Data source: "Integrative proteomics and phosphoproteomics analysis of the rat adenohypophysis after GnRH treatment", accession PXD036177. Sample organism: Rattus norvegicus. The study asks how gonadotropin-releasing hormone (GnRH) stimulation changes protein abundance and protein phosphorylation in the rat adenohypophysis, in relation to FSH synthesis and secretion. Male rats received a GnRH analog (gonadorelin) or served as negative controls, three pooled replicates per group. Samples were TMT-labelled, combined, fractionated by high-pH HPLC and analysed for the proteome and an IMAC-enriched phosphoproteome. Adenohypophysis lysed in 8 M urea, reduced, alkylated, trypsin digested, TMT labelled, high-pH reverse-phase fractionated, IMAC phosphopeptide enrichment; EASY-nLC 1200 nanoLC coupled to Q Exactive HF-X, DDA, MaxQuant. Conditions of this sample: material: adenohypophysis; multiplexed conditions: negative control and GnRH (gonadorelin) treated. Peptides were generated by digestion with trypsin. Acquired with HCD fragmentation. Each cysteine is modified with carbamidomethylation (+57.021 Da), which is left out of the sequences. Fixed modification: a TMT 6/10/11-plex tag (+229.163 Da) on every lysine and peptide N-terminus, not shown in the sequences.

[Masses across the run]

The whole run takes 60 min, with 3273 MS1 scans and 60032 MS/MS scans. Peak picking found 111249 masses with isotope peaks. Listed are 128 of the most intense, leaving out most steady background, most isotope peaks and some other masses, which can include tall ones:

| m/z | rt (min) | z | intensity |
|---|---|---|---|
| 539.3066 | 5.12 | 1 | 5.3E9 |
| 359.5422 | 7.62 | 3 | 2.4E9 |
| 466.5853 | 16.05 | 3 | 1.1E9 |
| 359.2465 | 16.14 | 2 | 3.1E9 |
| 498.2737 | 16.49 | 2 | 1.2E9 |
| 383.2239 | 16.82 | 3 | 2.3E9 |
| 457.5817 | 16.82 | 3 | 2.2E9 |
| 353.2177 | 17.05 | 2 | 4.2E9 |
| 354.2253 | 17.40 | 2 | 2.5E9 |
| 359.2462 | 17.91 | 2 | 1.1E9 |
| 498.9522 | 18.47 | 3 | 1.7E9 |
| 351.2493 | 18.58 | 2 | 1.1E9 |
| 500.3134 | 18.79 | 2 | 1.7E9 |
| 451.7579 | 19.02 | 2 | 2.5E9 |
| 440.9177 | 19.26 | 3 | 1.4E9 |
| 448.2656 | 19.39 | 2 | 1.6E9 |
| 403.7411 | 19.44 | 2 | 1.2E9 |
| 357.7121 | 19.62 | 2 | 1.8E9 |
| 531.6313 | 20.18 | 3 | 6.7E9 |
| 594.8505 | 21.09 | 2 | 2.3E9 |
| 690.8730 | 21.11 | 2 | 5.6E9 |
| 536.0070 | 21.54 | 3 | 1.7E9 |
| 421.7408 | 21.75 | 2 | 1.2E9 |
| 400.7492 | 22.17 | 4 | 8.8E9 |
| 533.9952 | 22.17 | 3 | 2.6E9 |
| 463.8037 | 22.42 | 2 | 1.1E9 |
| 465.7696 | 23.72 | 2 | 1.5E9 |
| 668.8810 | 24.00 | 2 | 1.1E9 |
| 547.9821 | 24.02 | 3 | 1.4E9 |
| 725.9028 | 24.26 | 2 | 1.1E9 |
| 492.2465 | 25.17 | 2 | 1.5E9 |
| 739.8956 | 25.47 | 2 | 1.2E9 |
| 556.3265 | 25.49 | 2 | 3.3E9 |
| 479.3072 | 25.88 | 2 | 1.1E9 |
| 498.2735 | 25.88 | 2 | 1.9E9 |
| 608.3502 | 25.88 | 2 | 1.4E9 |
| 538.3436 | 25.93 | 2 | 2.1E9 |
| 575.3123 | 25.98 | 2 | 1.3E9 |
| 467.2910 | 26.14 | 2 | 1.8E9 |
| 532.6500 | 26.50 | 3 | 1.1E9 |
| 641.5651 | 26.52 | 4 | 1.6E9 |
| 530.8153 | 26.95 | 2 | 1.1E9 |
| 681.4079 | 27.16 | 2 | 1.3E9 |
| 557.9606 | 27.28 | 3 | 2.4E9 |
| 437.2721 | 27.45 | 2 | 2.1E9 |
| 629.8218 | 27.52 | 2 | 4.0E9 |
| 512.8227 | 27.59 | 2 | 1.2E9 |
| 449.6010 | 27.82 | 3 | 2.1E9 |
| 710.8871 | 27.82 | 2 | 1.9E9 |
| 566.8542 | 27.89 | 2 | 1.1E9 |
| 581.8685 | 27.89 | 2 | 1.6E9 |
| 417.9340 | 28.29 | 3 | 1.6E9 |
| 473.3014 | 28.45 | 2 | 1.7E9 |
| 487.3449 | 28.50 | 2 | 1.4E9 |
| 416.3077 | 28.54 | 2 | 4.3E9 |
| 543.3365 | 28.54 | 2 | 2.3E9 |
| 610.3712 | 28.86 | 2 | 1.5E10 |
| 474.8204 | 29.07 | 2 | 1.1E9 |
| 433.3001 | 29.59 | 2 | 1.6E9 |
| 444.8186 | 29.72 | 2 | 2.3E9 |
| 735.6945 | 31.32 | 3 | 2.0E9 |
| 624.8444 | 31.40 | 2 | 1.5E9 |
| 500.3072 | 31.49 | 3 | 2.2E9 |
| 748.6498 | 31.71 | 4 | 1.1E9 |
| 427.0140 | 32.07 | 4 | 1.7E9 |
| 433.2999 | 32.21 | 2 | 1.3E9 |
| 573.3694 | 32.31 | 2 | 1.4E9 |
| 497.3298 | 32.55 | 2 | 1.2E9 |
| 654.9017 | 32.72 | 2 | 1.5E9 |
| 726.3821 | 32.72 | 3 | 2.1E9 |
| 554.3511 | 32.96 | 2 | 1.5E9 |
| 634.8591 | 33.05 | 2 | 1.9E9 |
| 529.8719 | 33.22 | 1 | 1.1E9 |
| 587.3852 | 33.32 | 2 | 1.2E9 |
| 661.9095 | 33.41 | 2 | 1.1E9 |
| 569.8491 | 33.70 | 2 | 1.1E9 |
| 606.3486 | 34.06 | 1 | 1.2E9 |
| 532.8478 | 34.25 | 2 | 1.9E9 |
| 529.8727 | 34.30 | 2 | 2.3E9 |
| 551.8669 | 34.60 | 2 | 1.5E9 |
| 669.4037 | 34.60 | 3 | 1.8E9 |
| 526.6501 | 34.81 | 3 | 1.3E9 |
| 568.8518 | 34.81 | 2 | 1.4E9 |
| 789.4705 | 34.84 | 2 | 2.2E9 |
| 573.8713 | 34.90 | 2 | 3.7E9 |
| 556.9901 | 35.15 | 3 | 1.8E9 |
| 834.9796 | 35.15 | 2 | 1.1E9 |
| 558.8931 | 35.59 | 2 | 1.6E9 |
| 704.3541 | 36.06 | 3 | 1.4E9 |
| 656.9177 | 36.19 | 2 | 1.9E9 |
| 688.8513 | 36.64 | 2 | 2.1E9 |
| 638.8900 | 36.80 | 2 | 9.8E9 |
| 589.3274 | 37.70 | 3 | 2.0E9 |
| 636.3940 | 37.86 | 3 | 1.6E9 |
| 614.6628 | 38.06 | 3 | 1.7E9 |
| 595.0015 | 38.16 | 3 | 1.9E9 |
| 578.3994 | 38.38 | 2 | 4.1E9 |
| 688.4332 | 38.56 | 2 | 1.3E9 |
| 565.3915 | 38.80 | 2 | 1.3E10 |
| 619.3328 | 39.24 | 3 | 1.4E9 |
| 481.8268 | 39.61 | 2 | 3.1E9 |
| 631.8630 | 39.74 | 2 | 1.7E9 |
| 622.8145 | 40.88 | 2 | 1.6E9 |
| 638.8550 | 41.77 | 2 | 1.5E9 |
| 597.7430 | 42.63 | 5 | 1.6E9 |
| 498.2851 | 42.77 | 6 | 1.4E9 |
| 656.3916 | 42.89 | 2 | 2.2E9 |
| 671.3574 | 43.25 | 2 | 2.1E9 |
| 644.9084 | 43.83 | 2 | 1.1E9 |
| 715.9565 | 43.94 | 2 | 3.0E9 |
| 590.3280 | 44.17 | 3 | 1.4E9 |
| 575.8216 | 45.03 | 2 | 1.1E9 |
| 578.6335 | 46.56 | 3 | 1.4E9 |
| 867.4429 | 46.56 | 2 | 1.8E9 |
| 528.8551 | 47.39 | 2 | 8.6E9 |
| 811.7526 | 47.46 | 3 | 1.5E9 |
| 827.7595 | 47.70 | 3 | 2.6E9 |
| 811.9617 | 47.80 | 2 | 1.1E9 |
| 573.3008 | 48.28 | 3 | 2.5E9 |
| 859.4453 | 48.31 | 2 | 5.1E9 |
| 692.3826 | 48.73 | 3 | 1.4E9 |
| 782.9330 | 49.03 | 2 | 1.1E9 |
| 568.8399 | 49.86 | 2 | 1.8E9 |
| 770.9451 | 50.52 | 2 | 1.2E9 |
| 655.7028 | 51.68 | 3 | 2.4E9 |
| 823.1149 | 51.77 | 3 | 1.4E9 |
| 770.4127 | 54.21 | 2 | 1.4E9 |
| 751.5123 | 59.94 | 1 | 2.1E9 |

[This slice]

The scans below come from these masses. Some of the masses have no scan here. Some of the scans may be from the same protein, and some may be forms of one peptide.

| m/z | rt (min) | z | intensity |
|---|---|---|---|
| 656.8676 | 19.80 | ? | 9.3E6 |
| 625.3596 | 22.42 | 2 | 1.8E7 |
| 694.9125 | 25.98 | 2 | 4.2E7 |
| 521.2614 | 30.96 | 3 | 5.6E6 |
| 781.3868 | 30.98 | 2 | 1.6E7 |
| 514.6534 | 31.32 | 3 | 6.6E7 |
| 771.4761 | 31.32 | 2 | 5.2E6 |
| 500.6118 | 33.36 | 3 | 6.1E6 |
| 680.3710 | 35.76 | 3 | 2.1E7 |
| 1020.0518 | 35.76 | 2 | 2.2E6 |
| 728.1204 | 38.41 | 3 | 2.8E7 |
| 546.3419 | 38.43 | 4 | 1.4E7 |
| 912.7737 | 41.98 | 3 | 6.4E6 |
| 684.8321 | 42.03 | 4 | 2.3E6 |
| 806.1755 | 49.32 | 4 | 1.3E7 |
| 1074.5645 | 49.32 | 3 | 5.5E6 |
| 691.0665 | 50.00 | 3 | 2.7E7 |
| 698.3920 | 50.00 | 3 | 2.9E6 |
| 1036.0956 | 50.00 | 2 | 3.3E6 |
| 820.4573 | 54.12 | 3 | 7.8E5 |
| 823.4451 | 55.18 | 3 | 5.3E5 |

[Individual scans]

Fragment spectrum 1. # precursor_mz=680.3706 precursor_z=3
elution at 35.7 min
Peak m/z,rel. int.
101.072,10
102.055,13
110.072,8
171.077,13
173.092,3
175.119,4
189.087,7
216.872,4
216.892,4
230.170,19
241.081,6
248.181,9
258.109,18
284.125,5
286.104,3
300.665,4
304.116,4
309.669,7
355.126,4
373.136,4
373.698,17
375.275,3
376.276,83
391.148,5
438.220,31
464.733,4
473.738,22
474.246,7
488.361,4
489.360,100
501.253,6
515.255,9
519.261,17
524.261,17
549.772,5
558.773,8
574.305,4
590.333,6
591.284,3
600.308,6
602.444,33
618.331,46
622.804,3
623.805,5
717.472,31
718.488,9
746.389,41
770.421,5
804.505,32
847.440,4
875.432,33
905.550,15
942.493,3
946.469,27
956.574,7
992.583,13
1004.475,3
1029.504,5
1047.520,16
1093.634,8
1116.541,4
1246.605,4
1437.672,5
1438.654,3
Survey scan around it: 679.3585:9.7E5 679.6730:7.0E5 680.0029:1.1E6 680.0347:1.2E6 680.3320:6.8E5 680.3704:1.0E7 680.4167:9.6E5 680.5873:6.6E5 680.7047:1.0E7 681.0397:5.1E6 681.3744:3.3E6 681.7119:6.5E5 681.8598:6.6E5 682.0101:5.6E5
Best hit: DSSVQEATSTSDILK
ID confidence: confident, 99%
Also possible: none close
Source protein: Serine and arginine repetitive matrix 1 (Srrm1, F7FND9)
Peak identities: imm. Q (101.072), imm. E (102.055), int TS-H2O (171.077), int AT (173.092), int TS (189.087), whole tag (230.170), int QE (258.109), int TSD-H2O (286.104), int TSD (304.116), y1 (376.276), int STSD (391.148), y2 (489.360), b3-H2O (501.253), b3 (519.261), a4 (590.333), y3 (602.444), b4 (618.331), y4 (717.472), b5 (746.389), y5 (804.505), a6 (847.440), b6 (875.432), y6 (905.550), b7 (946.469), y7 (992.583), b8-H2O (1029.504), b8 (1047.520), y8 (1093.634), b9-H2O (1116.541)

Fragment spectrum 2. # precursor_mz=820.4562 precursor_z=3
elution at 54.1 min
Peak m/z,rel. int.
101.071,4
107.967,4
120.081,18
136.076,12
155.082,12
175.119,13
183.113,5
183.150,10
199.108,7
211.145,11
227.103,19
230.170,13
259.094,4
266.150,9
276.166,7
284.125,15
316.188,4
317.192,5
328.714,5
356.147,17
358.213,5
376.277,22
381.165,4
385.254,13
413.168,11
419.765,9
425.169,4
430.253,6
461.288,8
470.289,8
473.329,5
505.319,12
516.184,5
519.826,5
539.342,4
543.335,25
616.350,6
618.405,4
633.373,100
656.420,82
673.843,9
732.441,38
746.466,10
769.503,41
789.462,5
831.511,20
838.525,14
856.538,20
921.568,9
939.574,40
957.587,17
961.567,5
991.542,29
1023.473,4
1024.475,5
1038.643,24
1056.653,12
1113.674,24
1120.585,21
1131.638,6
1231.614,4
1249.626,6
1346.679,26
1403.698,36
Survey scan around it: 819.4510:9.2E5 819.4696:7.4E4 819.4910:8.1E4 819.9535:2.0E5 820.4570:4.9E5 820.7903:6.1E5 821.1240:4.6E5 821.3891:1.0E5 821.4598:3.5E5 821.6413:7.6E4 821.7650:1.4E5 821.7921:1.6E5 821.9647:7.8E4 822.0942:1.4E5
Best hit: AELLISTVGPEECVVPFLTR
ID confidence: confident, 99%
Also possible: none close
Source protein: Methionine--tRNA ligase, cytoplasmic (Mars1, D3Z941)
Peak identities: imm. F (120.081), int GP (155.082), y1 (175.119), int PE-CO (199.108), int PE (227.103), whole tag (230.170), int EE (259.094), y2 (276.166), int GPE (284.125), y5++ (317.192), int PEE (356.147), y6-NH3++ (358.213), int GPEE (413.168), b2 (430.253), b3 (543.335), y5-NH3 (616.350), y5 (633.373), b4 (656.420), y11++ (673.843), y6 (732.441), b5 (769.503), y7 (831.511), b6-H2O (838.525), b6 (856.538), b7-H2O (939.574), b7 (957.587), y8 (991.542), b8-H2O (1038.643), b8 (1056.653), b9 (1113.674), y9 (1120.585), y10-H2O (1231.614), y10 (1249.626), y11 (1346.679), y12 (1403.698)

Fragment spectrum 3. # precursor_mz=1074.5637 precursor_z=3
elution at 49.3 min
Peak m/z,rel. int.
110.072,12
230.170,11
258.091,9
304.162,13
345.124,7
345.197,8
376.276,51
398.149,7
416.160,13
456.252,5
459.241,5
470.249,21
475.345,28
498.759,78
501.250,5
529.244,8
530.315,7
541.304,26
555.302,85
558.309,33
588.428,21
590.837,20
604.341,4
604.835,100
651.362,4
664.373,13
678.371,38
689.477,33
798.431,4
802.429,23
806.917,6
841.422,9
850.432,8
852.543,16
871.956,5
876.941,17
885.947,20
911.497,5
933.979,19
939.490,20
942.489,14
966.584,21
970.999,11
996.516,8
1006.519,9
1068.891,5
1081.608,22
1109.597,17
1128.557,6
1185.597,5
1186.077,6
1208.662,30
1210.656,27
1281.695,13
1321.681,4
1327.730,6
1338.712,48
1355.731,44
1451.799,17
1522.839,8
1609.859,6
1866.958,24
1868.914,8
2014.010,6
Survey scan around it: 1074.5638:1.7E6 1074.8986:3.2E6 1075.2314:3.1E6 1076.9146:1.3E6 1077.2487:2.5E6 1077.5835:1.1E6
Best hit: DNVPFHGLVFPCSALGAEDNYTLVK
ID confidence: confident, 99%
Also possible: none close
Source protein: Methionine--tRNA ligase, cytoplasmic (Mars1, D3Z941)
Peak identities: imm. H (110.072), whole tag (230.170), int PC (258.091), int PCS (345.124), b1 (345.197), y1 (376.276), int PCSA (416.160), b2 (459.241), b6++ (470.249), y2 (475.345), b7++ (498.759), int PCSAL (529.244), a3 (530.315), y7++ (541.304), b8++ (555.302), b3 (558.309), y3 (588.428), b9++ (604.835), int PFHGLV (651.362), b10++ (678.371), y4 (689.477), b5 (802.429), b12++ (806.917), b13-H2O++ (841.422), b13++ (850.432), y5 (852.543), b14-H2O++ (876.941), b14++ (885.947), a6 (911.497), y15++ (933.979), b6 (939.490), b15++ (942.489), y6 (966.584), b16++ (970.999), b7 (996.516), b17++ (1006.519), parent-NH3+++ (1068.891), y7 (1081.608), b8 (1109.597), b19++ (1128.557), b9 (1208.662), y8 (1210.656), y9 (1281.695), y10-NH3 (1321.681), a10 (1327.730), y10 (1338.712), b10 (1355.731), y11 (1451.799), y12 (1522.839), y13 (1609.859), y15 (1866.958), y16 (2014.010)

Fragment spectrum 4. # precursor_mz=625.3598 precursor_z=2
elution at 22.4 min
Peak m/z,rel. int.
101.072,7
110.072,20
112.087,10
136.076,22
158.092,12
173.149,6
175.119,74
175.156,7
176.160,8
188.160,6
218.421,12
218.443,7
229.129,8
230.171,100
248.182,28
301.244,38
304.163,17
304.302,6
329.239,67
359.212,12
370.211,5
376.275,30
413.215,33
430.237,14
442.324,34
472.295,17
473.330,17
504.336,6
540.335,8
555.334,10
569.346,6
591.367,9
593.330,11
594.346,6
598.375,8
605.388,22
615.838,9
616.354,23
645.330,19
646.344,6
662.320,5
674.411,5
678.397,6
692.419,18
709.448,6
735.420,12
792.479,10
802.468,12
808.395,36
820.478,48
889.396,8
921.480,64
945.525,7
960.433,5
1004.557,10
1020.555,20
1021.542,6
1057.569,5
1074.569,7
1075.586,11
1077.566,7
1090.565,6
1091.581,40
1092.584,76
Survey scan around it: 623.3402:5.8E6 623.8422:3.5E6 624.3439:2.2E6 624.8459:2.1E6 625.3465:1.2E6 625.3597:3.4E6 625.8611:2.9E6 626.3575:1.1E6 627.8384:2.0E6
Best hit: VIYSQPSAR
ID confidence: confident, 99%
Also possible: none close
Source protein: Junctional adhesion molecule A (F11r, Q9JHY1)
Peak identities: imm. Q (101.072), imm. R-NH3 (112.087), imm. Y (136.076), y1-NH3 (158.092), y1 (175.119), y2-NH3 (229.129), whole tag (230.171), a1 (301.244), b1 (329.239), y4-NH3 (413.215), y4 (430.237), b2 (442.324), b3 (605.388), parent-H2O++ (616.354), y6 (645.330), b4-H2O (674.411), b4 (692.419), a5 (792.479), b5-H2O (802.468), y7 (808.395), b5 (820.478), y8 (921.480), b7 (1004.557)

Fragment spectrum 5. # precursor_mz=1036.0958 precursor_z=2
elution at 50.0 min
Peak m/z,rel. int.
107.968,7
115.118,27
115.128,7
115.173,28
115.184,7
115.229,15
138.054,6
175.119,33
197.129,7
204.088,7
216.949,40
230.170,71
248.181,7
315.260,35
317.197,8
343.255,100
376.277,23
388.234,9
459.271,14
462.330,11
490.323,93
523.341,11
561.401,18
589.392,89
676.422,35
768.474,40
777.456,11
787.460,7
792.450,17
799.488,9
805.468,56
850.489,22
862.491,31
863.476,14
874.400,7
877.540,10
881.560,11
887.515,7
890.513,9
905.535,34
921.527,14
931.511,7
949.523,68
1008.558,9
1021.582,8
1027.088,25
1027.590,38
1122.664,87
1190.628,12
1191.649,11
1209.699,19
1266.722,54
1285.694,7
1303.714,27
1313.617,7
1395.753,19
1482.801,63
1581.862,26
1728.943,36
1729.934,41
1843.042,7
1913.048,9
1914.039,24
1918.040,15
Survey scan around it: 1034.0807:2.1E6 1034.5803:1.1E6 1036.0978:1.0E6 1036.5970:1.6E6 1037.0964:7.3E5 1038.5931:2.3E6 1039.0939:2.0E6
Best hit: LFVSEGSPGSLPVLAAAAR
ID confidence: confident, 99%
Also possible: none close
Source protein: Methionine--tRNA ligase, cytoplasmic (Mars1, D3Z941)
Peak identities: y1 (175.119), int PV (197.129), whole tag (230.170), a1 (315.260), y3 (317.197), b1 (343.255), y4 (388.234), y5 (459.271), a2 (462.330), b2 (490.323), a3 (561.401), b3 (589.392), b4 (676.422), y8 (768.474), b5-H2O (787.460), b5 (805.468), b6 (862.491), y9 (881.560), a7 (921.527), b7-H2O (931.511), b7 (949.523), parent-H2O++ (1027.088), parent-NH3++ (1027.590), y12 (1122.664), b10 (1190.628), y13 (1209.699), y14 (1266.722), b11-H2O (1285.694), b11 (1303.714), y15 (1395.753), y16 (1482.801), y17 (1581.862), y18 (1728.943), y18 13C (1729.934)

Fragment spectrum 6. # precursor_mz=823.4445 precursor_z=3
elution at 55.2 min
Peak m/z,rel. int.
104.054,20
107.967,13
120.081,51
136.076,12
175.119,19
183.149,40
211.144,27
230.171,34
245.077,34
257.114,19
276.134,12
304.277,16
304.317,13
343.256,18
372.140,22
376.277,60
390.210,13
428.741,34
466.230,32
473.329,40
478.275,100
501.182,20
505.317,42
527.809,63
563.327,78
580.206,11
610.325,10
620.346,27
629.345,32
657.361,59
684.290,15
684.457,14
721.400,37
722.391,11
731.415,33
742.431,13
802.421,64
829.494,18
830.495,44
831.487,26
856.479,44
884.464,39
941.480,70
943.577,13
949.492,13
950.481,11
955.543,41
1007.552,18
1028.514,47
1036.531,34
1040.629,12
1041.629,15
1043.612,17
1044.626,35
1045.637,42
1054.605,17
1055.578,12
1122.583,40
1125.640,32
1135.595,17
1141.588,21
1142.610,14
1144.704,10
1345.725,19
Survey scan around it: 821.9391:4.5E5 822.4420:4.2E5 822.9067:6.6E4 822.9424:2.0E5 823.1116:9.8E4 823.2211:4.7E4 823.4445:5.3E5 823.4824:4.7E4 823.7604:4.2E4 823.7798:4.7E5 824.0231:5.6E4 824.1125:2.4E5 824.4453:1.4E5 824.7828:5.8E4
Best hit: GDLNLNVVAMALSGYTDEK
ID confidence: confident, 99%
Also possible: none close
Source protein: Meiosis regulator for oocyte development (Mios, D3Z9C0)
Peak identities: imm. M (104.054), imm. Y (136.076), whole tag (230.171), y1 (376.277), y2 (505.317), y3 (620.346), b4 (629.345), y4 (721.400), b5 (742.431), b6 (856.479), y5 (884.464), y6 (941.480), b7 (955.543), y7 (1028.514), b8 (1054.605), b9 (1125.640), y8 (1141.588)

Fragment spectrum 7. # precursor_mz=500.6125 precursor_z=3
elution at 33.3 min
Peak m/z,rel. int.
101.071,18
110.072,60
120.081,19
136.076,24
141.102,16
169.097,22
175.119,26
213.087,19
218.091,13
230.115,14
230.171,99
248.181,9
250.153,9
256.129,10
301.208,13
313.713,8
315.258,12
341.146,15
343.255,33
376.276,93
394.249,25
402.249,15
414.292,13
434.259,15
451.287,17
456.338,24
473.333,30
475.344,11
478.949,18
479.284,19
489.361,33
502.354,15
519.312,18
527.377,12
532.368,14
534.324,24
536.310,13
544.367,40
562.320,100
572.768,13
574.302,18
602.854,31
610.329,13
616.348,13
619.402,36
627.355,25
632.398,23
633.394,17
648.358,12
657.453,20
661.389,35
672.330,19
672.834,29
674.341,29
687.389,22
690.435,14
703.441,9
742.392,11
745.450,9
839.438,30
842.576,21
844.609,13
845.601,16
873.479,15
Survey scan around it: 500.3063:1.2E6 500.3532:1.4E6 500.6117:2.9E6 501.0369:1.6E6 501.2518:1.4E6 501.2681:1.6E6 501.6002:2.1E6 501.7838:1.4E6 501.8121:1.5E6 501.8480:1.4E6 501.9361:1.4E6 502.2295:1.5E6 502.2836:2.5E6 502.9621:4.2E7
Best hit: FGQVPDQPGGLR
ID confidence: confident, 99%
Also possible: none close
Source protein: Guanine nucleotide-exchange factor SEC12 (Preb, Q9WTV0)
Peak identities: imm. Q (101.071), imm. F (120.081), y1 (175.119), whole tag (230.171), y5++ (250.153), int PDQ (341.146), y4 (402.249), b2 (434.259), a3 (534.324), b3 (562.320), y6-NH3 (610.329), y6 (627.355), a4 (633.394), b4 (661.389), y7 (742.392), y8 (839.438), b6 (873.479)

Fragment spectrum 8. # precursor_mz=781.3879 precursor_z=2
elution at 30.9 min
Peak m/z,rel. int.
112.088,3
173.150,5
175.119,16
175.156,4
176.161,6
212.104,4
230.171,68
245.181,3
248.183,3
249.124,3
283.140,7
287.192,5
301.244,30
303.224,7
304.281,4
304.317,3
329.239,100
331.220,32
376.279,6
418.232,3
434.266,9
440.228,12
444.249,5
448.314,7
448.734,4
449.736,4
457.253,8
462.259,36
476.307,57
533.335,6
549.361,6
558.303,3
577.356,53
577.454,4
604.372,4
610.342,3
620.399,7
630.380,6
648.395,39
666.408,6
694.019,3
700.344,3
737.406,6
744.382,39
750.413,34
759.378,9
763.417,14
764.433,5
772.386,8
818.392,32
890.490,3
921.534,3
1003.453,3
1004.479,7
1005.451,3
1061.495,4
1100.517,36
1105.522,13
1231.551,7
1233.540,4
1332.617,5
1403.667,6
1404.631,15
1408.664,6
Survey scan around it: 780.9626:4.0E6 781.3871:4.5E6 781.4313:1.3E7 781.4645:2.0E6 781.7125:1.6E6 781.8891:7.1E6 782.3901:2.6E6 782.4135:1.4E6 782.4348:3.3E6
Best hit: TMPGSDWTPNAR
ID confidence: confident, 99%
Also possible: none close
Source protein: Methionine--tRNA ligase, cytoplasmic (Mars1, D3Z941)
Peak identities: imm. R-NH3 (112.088), y1 (175.119), whole tag (230.171), int PNA (283.140), a1 (303.224), b1 (331.220), a2 (434.266), y4-NH3 (440.228), b2-H2O (444.249), y4 (457.253), b2 (462.259), y5 (558.303), y6 (744.382), parent-H2O++ (772.386), b6 (818.392), y9 (1003.453), b7 (1004.479), y10 (1100.517), b8 (1105.522), y11 (1231.551)

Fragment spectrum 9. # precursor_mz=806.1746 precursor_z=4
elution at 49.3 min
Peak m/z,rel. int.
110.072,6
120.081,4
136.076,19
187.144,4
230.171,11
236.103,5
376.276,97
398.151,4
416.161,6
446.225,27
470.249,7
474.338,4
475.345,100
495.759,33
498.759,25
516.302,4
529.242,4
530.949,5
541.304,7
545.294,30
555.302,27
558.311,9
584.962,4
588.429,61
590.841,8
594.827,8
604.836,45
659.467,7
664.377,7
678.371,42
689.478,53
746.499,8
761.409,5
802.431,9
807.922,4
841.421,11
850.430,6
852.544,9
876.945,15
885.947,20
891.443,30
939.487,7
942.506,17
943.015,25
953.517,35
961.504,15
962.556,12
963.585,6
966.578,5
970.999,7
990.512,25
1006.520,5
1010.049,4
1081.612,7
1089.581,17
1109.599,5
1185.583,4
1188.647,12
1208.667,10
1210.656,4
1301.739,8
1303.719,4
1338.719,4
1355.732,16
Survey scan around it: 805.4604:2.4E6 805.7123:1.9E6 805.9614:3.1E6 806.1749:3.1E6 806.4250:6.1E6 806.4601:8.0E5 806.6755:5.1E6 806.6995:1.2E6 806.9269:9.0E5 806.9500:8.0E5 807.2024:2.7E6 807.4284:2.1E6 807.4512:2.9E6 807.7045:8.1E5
The same neutral mass as scan 3, in a different charge state and at about the same time. The peaks in common include that scan's y2, y3, y4, y5, y6, y7, y8 and y10.
Best hit: DNVPFHGLVFPCSALGAEDNYTLVK
ID confidence: confident, 99%
Also possible: none close
Source protein: Methionine--tRNA ligase, cytoplasmic (Mars1, D3Z941)
Peak identities: imm. H (110.072), imm. F (120.081), imm. Y (136.076), whole tag (230.171), y1 (376.276), int PCSA (416.161), b6++ (470.249), y2 (475.345), b7++ (498.759), int PCSAL (529.242), b8++ (555.302), b3 (558.311), y3 (588.429), b9++ (604.836), b10++ (678.371), y4 (689.478), b5 (802.431), b13-H2O++ (841.421), b13++ (850.430), y5 (852.544), b14-H2O++ (876.945), b14++ (885.947), b6 (939.487), y6 (966.578), b16++ (970.999), b17++ (1006.520), y7 (1081.612), b8 (1109.599), b20++ (1185.583), b9 (1208.667), y8 (1210.656), y10 (1338.719), b10 (1355.732)

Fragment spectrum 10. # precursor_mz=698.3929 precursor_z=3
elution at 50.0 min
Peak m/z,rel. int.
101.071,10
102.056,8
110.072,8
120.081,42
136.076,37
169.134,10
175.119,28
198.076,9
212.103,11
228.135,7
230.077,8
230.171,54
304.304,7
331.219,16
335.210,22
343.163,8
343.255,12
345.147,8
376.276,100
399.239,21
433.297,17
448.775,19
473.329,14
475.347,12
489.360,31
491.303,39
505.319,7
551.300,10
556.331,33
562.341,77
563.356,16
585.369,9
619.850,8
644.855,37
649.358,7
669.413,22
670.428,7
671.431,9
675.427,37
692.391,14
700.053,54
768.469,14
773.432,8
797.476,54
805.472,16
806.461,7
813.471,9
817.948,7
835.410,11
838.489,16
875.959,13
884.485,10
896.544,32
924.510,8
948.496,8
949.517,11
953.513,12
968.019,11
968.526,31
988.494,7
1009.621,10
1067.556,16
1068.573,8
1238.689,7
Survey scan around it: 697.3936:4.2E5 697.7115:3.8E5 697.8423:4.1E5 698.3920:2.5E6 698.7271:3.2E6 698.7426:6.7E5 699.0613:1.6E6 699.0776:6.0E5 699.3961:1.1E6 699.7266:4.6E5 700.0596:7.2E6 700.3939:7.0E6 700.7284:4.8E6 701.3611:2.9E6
Best hit: no peptide assigned

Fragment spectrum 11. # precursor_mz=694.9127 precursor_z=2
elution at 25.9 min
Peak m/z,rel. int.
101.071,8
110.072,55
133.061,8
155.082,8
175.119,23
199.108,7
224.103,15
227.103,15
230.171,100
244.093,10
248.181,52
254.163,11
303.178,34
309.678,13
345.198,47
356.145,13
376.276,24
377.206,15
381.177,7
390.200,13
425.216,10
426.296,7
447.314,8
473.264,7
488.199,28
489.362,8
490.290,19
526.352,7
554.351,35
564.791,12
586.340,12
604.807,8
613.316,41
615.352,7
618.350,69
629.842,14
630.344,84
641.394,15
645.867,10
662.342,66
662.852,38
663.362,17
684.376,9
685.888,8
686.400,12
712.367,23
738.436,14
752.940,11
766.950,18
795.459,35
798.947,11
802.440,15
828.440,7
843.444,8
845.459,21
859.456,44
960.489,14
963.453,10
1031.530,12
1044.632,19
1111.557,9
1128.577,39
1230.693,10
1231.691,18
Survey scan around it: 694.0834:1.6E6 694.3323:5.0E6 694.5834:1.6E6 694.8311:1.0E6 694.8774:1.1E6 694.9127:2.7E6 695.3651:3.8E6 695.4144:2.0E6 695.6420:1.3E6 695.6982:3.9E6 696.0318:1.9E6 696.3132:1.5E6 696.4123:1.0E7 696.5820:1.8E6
Best hit: N[Deamidated]QVAAEVAK
ID confidence: tentative, 40%
Also possible: none close
Source protein: Methionine--tRNA ligase, cytoplasmic (Mars1, D3Z941), if the peptide is right
Peak identities: imm. Q (101.071), whole tag (230.171), b1 (345.198), y1 (376.276), y2 (447.314), b2 (473.264), parent-NH3++ (686.400), b6 (843.444), y8 (1044.632)

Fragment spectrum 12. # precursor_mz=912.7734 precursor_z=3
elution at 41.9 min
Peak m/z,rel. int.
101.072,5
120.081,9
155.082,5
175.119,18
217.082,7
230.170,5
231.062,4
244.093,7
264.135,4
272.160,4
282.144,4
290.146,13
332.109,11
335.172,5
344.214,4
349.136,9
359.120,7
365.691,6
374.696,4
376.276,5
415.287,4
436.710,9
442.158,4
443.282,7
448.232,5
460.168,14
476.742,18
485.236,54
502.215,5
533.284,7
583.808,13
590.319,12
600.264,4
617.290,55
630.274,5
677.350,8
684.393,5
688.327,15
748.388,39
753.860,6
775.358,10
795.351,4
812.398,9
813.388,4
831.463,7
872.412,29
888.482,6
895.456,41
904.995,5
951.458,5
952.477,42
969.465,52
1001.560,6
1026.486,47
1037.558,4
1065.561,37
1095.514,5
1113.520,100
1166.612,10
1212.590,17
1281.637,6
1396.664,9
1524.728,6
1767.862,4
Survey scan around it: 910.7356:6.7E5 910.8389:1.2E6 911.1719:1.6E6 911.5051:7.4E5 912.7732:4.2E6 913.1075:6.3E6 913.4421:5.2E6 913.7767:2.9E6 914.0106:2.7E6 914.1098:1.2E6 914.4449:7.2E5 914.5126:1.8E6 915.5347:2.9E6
Best hit: NVM[Oxidation]SAFGLTDDQVSGPPSAPTEDR
ID confidence: confident, 99%
Also possible: none close
Source protein: RCG52996, isoform CRA_a (Tfg, Q6AYR1)
Peak identities: imm. Q (101.072), imm. F (120.081), int GP (155.082), y1 (175.119), int TD (217.082), whole tag (230.170), int DD (231.062), int DQ (244.093), int PPS-H2O (264.135), int GLT (272.160), int PPS (282.144), y2 (290.146), int TDD (332.109), b1 (344.214), int DDQ (359.120), a2 (415.287), y8++ (436.710), b2 (443.282), int TDDQ (460.168), y9++ (485.236), b3 (590.319), y5-NH3 (600.264), y5 (617.290), b4 (677.350), b5-CH4SO (684.393), y6 (688.327), b5 (748.388), y7 (775.358), b6-CH4SO (831.463), y8 (872.412), b7-CH4SO (888.482), b6 (895.456), y9-H2O (951.458), b7 (952.477), y9 (969.465), b8-CH4SO (1001.560), y10 (1026.486), b8 (1065.561), y11-H2O (1095.514), y11 (1113.520), b9 (1166.612), y12 (1212.590), b10 (1281.637), b11 (1396.664), b12 (1524.728)

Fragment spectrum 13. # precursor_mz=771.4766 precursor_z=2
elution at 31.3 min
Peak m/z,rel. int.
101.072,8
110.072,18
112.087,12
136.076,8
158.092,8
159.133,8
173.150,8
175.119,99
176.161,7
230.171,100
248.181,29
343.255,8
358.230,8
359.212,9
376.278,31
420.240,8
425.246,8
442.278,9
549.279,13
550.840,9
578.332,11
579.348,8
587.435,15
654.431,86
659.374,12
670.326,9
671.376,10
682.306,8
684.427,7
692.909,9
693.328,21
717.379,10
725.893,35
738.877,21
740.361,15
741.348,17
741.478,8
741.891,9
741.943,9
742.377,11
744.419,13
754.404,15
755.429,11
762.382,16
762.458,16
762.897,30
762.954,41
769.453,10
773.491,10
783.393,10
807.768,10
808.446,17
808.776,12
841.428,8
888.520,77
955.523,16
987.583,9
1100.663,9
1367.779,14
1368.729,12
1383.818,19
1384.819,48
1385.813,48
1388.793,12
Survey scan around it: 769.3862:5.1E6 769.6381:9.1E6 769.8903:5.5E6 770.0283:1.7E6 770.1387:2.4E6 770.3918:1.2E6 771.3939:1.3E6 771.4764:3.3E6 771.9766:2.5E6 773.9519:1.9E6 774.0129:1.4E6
Best hit: KGEDVLGPLR
ID confidence: confident, 99%
Also possible: none close
Source protein: Methionine--tRNA ligase, cytoplasmic (Mars1, D3Z941)
Peak identities: imm. R-NH3 (112.087), y1-NH3 (158.092), y1 (175.119), whole tag (230.171), y4-NH3 (425.246), y4 (442.278), b6++ (550.840), b7++ (579.348), b1 (587.435), y6 (654.431), b9++ (684.427), parent-H2O++ (762.458), parent-NH3++ (762.954), y7 (769.453), b3 (773.491), b4 (888.520), y9 (955.523), b5 (987.583), b6 (1100.663)

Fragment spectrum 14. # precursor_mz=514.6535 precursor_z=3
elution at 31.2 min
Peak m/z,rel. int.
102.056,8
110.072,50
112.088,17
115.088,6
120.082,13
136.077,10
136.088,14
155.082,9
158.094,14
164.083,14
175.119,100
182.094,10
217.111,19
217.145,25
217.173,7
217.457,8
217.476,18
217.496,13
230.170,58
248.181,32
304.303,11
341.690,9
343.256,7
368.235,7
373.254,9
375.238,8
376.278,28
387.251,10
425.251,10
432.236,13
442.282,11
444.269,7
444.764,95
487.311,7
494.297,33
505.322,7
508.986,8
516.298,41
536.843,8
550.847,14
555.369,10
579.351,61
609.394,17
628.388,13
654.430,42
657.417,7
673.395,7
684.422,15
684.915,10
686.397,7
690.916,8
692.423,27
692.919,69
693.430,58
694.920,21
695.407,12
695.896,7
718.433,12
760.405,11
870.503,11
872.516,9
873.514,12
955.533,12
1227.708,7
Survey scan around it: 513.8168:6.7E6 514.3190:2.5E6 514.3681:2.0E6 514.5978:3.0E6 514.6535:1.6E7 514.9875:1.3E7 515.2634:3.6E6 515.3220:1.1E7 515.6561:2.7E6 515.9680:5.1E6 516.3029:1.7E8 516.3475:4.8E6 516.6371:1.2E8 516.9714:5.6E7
Same neutral mass as scan 13, at another charge and at about the same time. Recurring here: that scan's b6++, b7++, b9++, y1, y4, y6 and y9.
Best hit: KGEDVLGPLR
ID confidence: confident, 99%
Also possible: none close
Source protein: Methionine--tRNA ligase, cytoplasmic (Mars1, D3Z941)
Peak identities: imm. E (102.056), imm. R-NH3 (112.088), y1-NH3 (158.094), y1 (175.119), whole tag (230.170), y3-NH3 (368.235), b3++ (387.251), y4-NH3 (425.251), y4 (442.282), b4++ (444.764), b5++ (494.297), parent-NH3+++ (508.986), b6++ (550.847), y5 (555.369), b7++ (579.351), y6 (654.430), b9++ (684.422), b4-H2O (870.503), y9 (955.533)

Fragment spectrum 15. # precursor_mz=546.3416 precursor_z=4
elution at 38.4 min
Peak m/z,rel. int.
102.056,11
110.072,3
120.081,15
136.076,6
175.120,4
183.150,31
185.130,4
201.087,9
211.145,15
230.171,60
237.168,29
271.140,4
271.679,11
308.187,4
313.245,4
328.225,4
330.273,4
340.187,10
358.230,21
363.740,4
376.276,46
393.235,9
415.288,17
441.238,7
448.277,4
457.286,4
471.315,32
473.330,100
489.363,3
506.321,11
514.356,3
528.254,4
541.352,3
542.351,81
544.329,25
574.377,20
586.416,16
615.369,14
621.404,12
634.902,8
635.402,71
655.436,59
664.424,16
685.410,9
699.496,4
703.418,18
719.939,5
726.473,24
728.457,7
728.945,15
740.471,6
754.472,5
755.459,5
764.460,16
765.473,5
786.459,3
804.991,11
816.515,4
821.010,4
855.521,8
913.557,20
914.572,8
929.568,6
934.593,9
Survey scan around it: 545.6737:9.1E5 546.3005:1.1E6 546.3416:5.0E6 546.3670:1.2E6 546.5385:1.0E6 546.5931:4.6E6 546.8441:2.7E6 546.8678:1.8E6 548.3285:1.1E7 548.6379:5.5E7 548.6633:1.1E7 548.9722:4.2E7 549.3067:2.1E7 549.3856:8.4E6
Best hit: QLALAEGKPIETPK
ID confidence: confident, 99%
Also possible: none close
Source protein: Methionine--tRNA ligase, cytoplasmic (Mars1, D3Z941)
Peak identities: imm. E (102.056), int PI-CO (183.150), int LA (185.130), int AE (201.087), int PI (211.145), whole tag (230.171), y2++ (237.168), int PIE (340.187), b1 (358.230), y1 (376.276), int GK (415.288), int PIET (441.238), y6-H2O++ (448.277), y6++ (457.286), b2 (471.315), y2 (473.330), a3 (514.356), b3 (542.351), int EGK (544.329), y3 (574.377), int AEGK (615.369), b8++ (635.402), b4 (655.436), y8++ (664.424), y4-H2O (685.410), y4 (703.418), y9-H2O++ (719.939), b5 (726.473), y9++ (728.945), b10++ (740.471), y10-H2O++ (755.459), y10++ (764.460), b11++ (804.991), y11++ (821.010), b6 (855.521), y6 (913.557)

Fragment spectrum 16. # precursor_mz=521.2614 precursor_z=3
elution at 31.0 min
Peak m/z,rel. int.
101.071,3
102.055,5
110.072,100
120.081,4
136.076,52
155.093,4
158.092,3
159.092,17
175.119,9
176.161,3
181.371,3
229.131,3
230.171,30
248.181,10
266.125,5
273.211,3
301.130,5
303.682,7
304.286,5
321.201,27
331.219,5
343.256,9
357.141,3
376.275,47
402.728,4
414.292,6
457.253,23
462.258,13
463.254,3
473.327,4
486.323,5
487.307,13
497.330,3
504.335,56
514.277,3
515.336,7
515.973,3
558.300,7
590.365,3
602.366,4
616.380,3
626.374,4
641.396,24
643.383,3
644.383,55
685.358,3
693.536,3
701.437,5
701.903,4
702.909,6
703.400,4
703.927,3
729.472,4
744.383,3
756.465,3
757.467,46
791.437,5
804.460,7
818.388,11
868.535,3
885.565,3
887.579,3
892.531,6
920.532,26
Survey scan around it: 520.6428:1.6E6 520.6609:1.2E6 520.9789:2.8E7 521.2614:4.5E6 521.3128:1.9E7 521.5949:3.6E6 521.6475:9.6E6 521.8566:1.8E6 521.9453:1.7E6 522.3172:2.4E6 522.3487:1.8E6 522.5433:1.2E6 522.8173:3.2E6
The same neutral mass as scan 8, in a different charge state and at about the same time. Recurring here: scan 8's b1, b2, b6, y1, y4, y5 and y6.
Best hit: TMPGSDWTPNAR
ID confidence: fairly confident, 90%
Also possible: none close
Source protein: Methionine--tRNA ligase, cytoplasmic (Mars1, D3Z941)
Peak identities: y1-NH3 (158.092), imm. W (159.092), y1 (175.119), y4++ (229.131), whole tag (230.171), b1 (331.219), y4 (457.253), b2 (462.258), y5 (558.300), b5-H2O (685.358), y6 (744.383), b6 (818.388)
Probable second peptide in the scan: LATELYHQK, charge 3, m/z 520.98; its peaks: y1 (376.275), b2 (414.292), y2 (504.335), b3 (515.336), y3 (641.396), b4 (644.383), b5 (757.467), y4 (804.460), b6 (920.532)

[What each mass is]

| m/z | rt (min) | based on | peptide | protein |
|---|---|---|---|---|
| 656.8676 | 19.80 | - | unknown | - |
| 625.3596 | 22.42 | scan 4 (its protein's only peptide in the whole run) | VIYSQPSAR | F11r (rests on one peptide) |
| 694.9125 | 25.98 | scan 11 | N[Deamidated]QVAAEVAK (only a guess) | Mars1, if the peptide is right |
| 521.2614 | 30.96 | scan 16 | TMPGSDWTPNAR | Mars1 |
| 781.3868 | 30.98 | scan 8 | TMPGSDWTPNAR | Mars1 |
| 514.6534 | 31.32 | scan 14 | KGEDVLGPLR | Mars1 |
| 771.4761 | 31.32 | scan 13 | KGEDVLGPLR | Mars1 |
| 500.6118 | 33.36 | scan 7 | FGQVPDQPGGLR | Preb |
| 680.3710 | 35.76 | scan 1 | DSSVQEATSTSDILK | Srrm1 |
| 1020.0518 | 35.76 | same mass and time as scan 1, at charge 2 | DSSVQEATSTSDILK | Srrm1 |
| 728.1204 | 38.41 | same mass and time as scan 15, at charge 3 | QLALAEGKPIETPK | Mars1 |
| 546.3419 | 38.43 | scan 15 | QLALAEGKPIETPK | Mars1 |
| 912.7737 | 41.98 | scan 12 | NVM[Oxidation]SAFGLTDDQVSGPPSAPTEDR | Tfg |
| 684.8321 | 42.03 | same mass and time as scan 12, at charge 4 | NVM[Oxidation]SAFGLTDDQVSGPPSAPTEDR | Tfg |
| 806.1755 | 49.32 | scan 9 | DNVPFHGLVFPCSALGAEDNYTLVK | Mars1 |
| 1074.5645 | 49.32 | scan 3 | DNVPFHGLVFPCSALGAEDNYTLVK | Mars1 |
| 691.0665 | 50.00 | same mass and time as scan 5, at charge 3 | LFVSEGSPGSLPVLAAAAR | Mars1 |
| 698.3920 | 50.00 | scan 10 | unknown | - |
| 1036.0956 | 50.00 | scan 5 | LFVSEGSPGSLPVLAAAAR | Mars1 |
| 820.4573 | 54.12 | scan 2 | AELLISTVGPEECVVPFLTR | Mars1 |
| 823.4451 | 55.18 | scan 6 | GDLNLNVVAMALSGYTDEK | Mios |

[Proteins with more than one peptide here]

- Scans 2, 3, 5, 8, 9, 13, 14, 15 and 16: 6 peptides of Methionine--tRNA ligase, cytoplasmic (Mars1, D3Z941). These scans cover residues 3-21, 26-45, 109-118, 470-481, 557-581 and 884-897 of its 979 residues. Scan 11 may belong here too.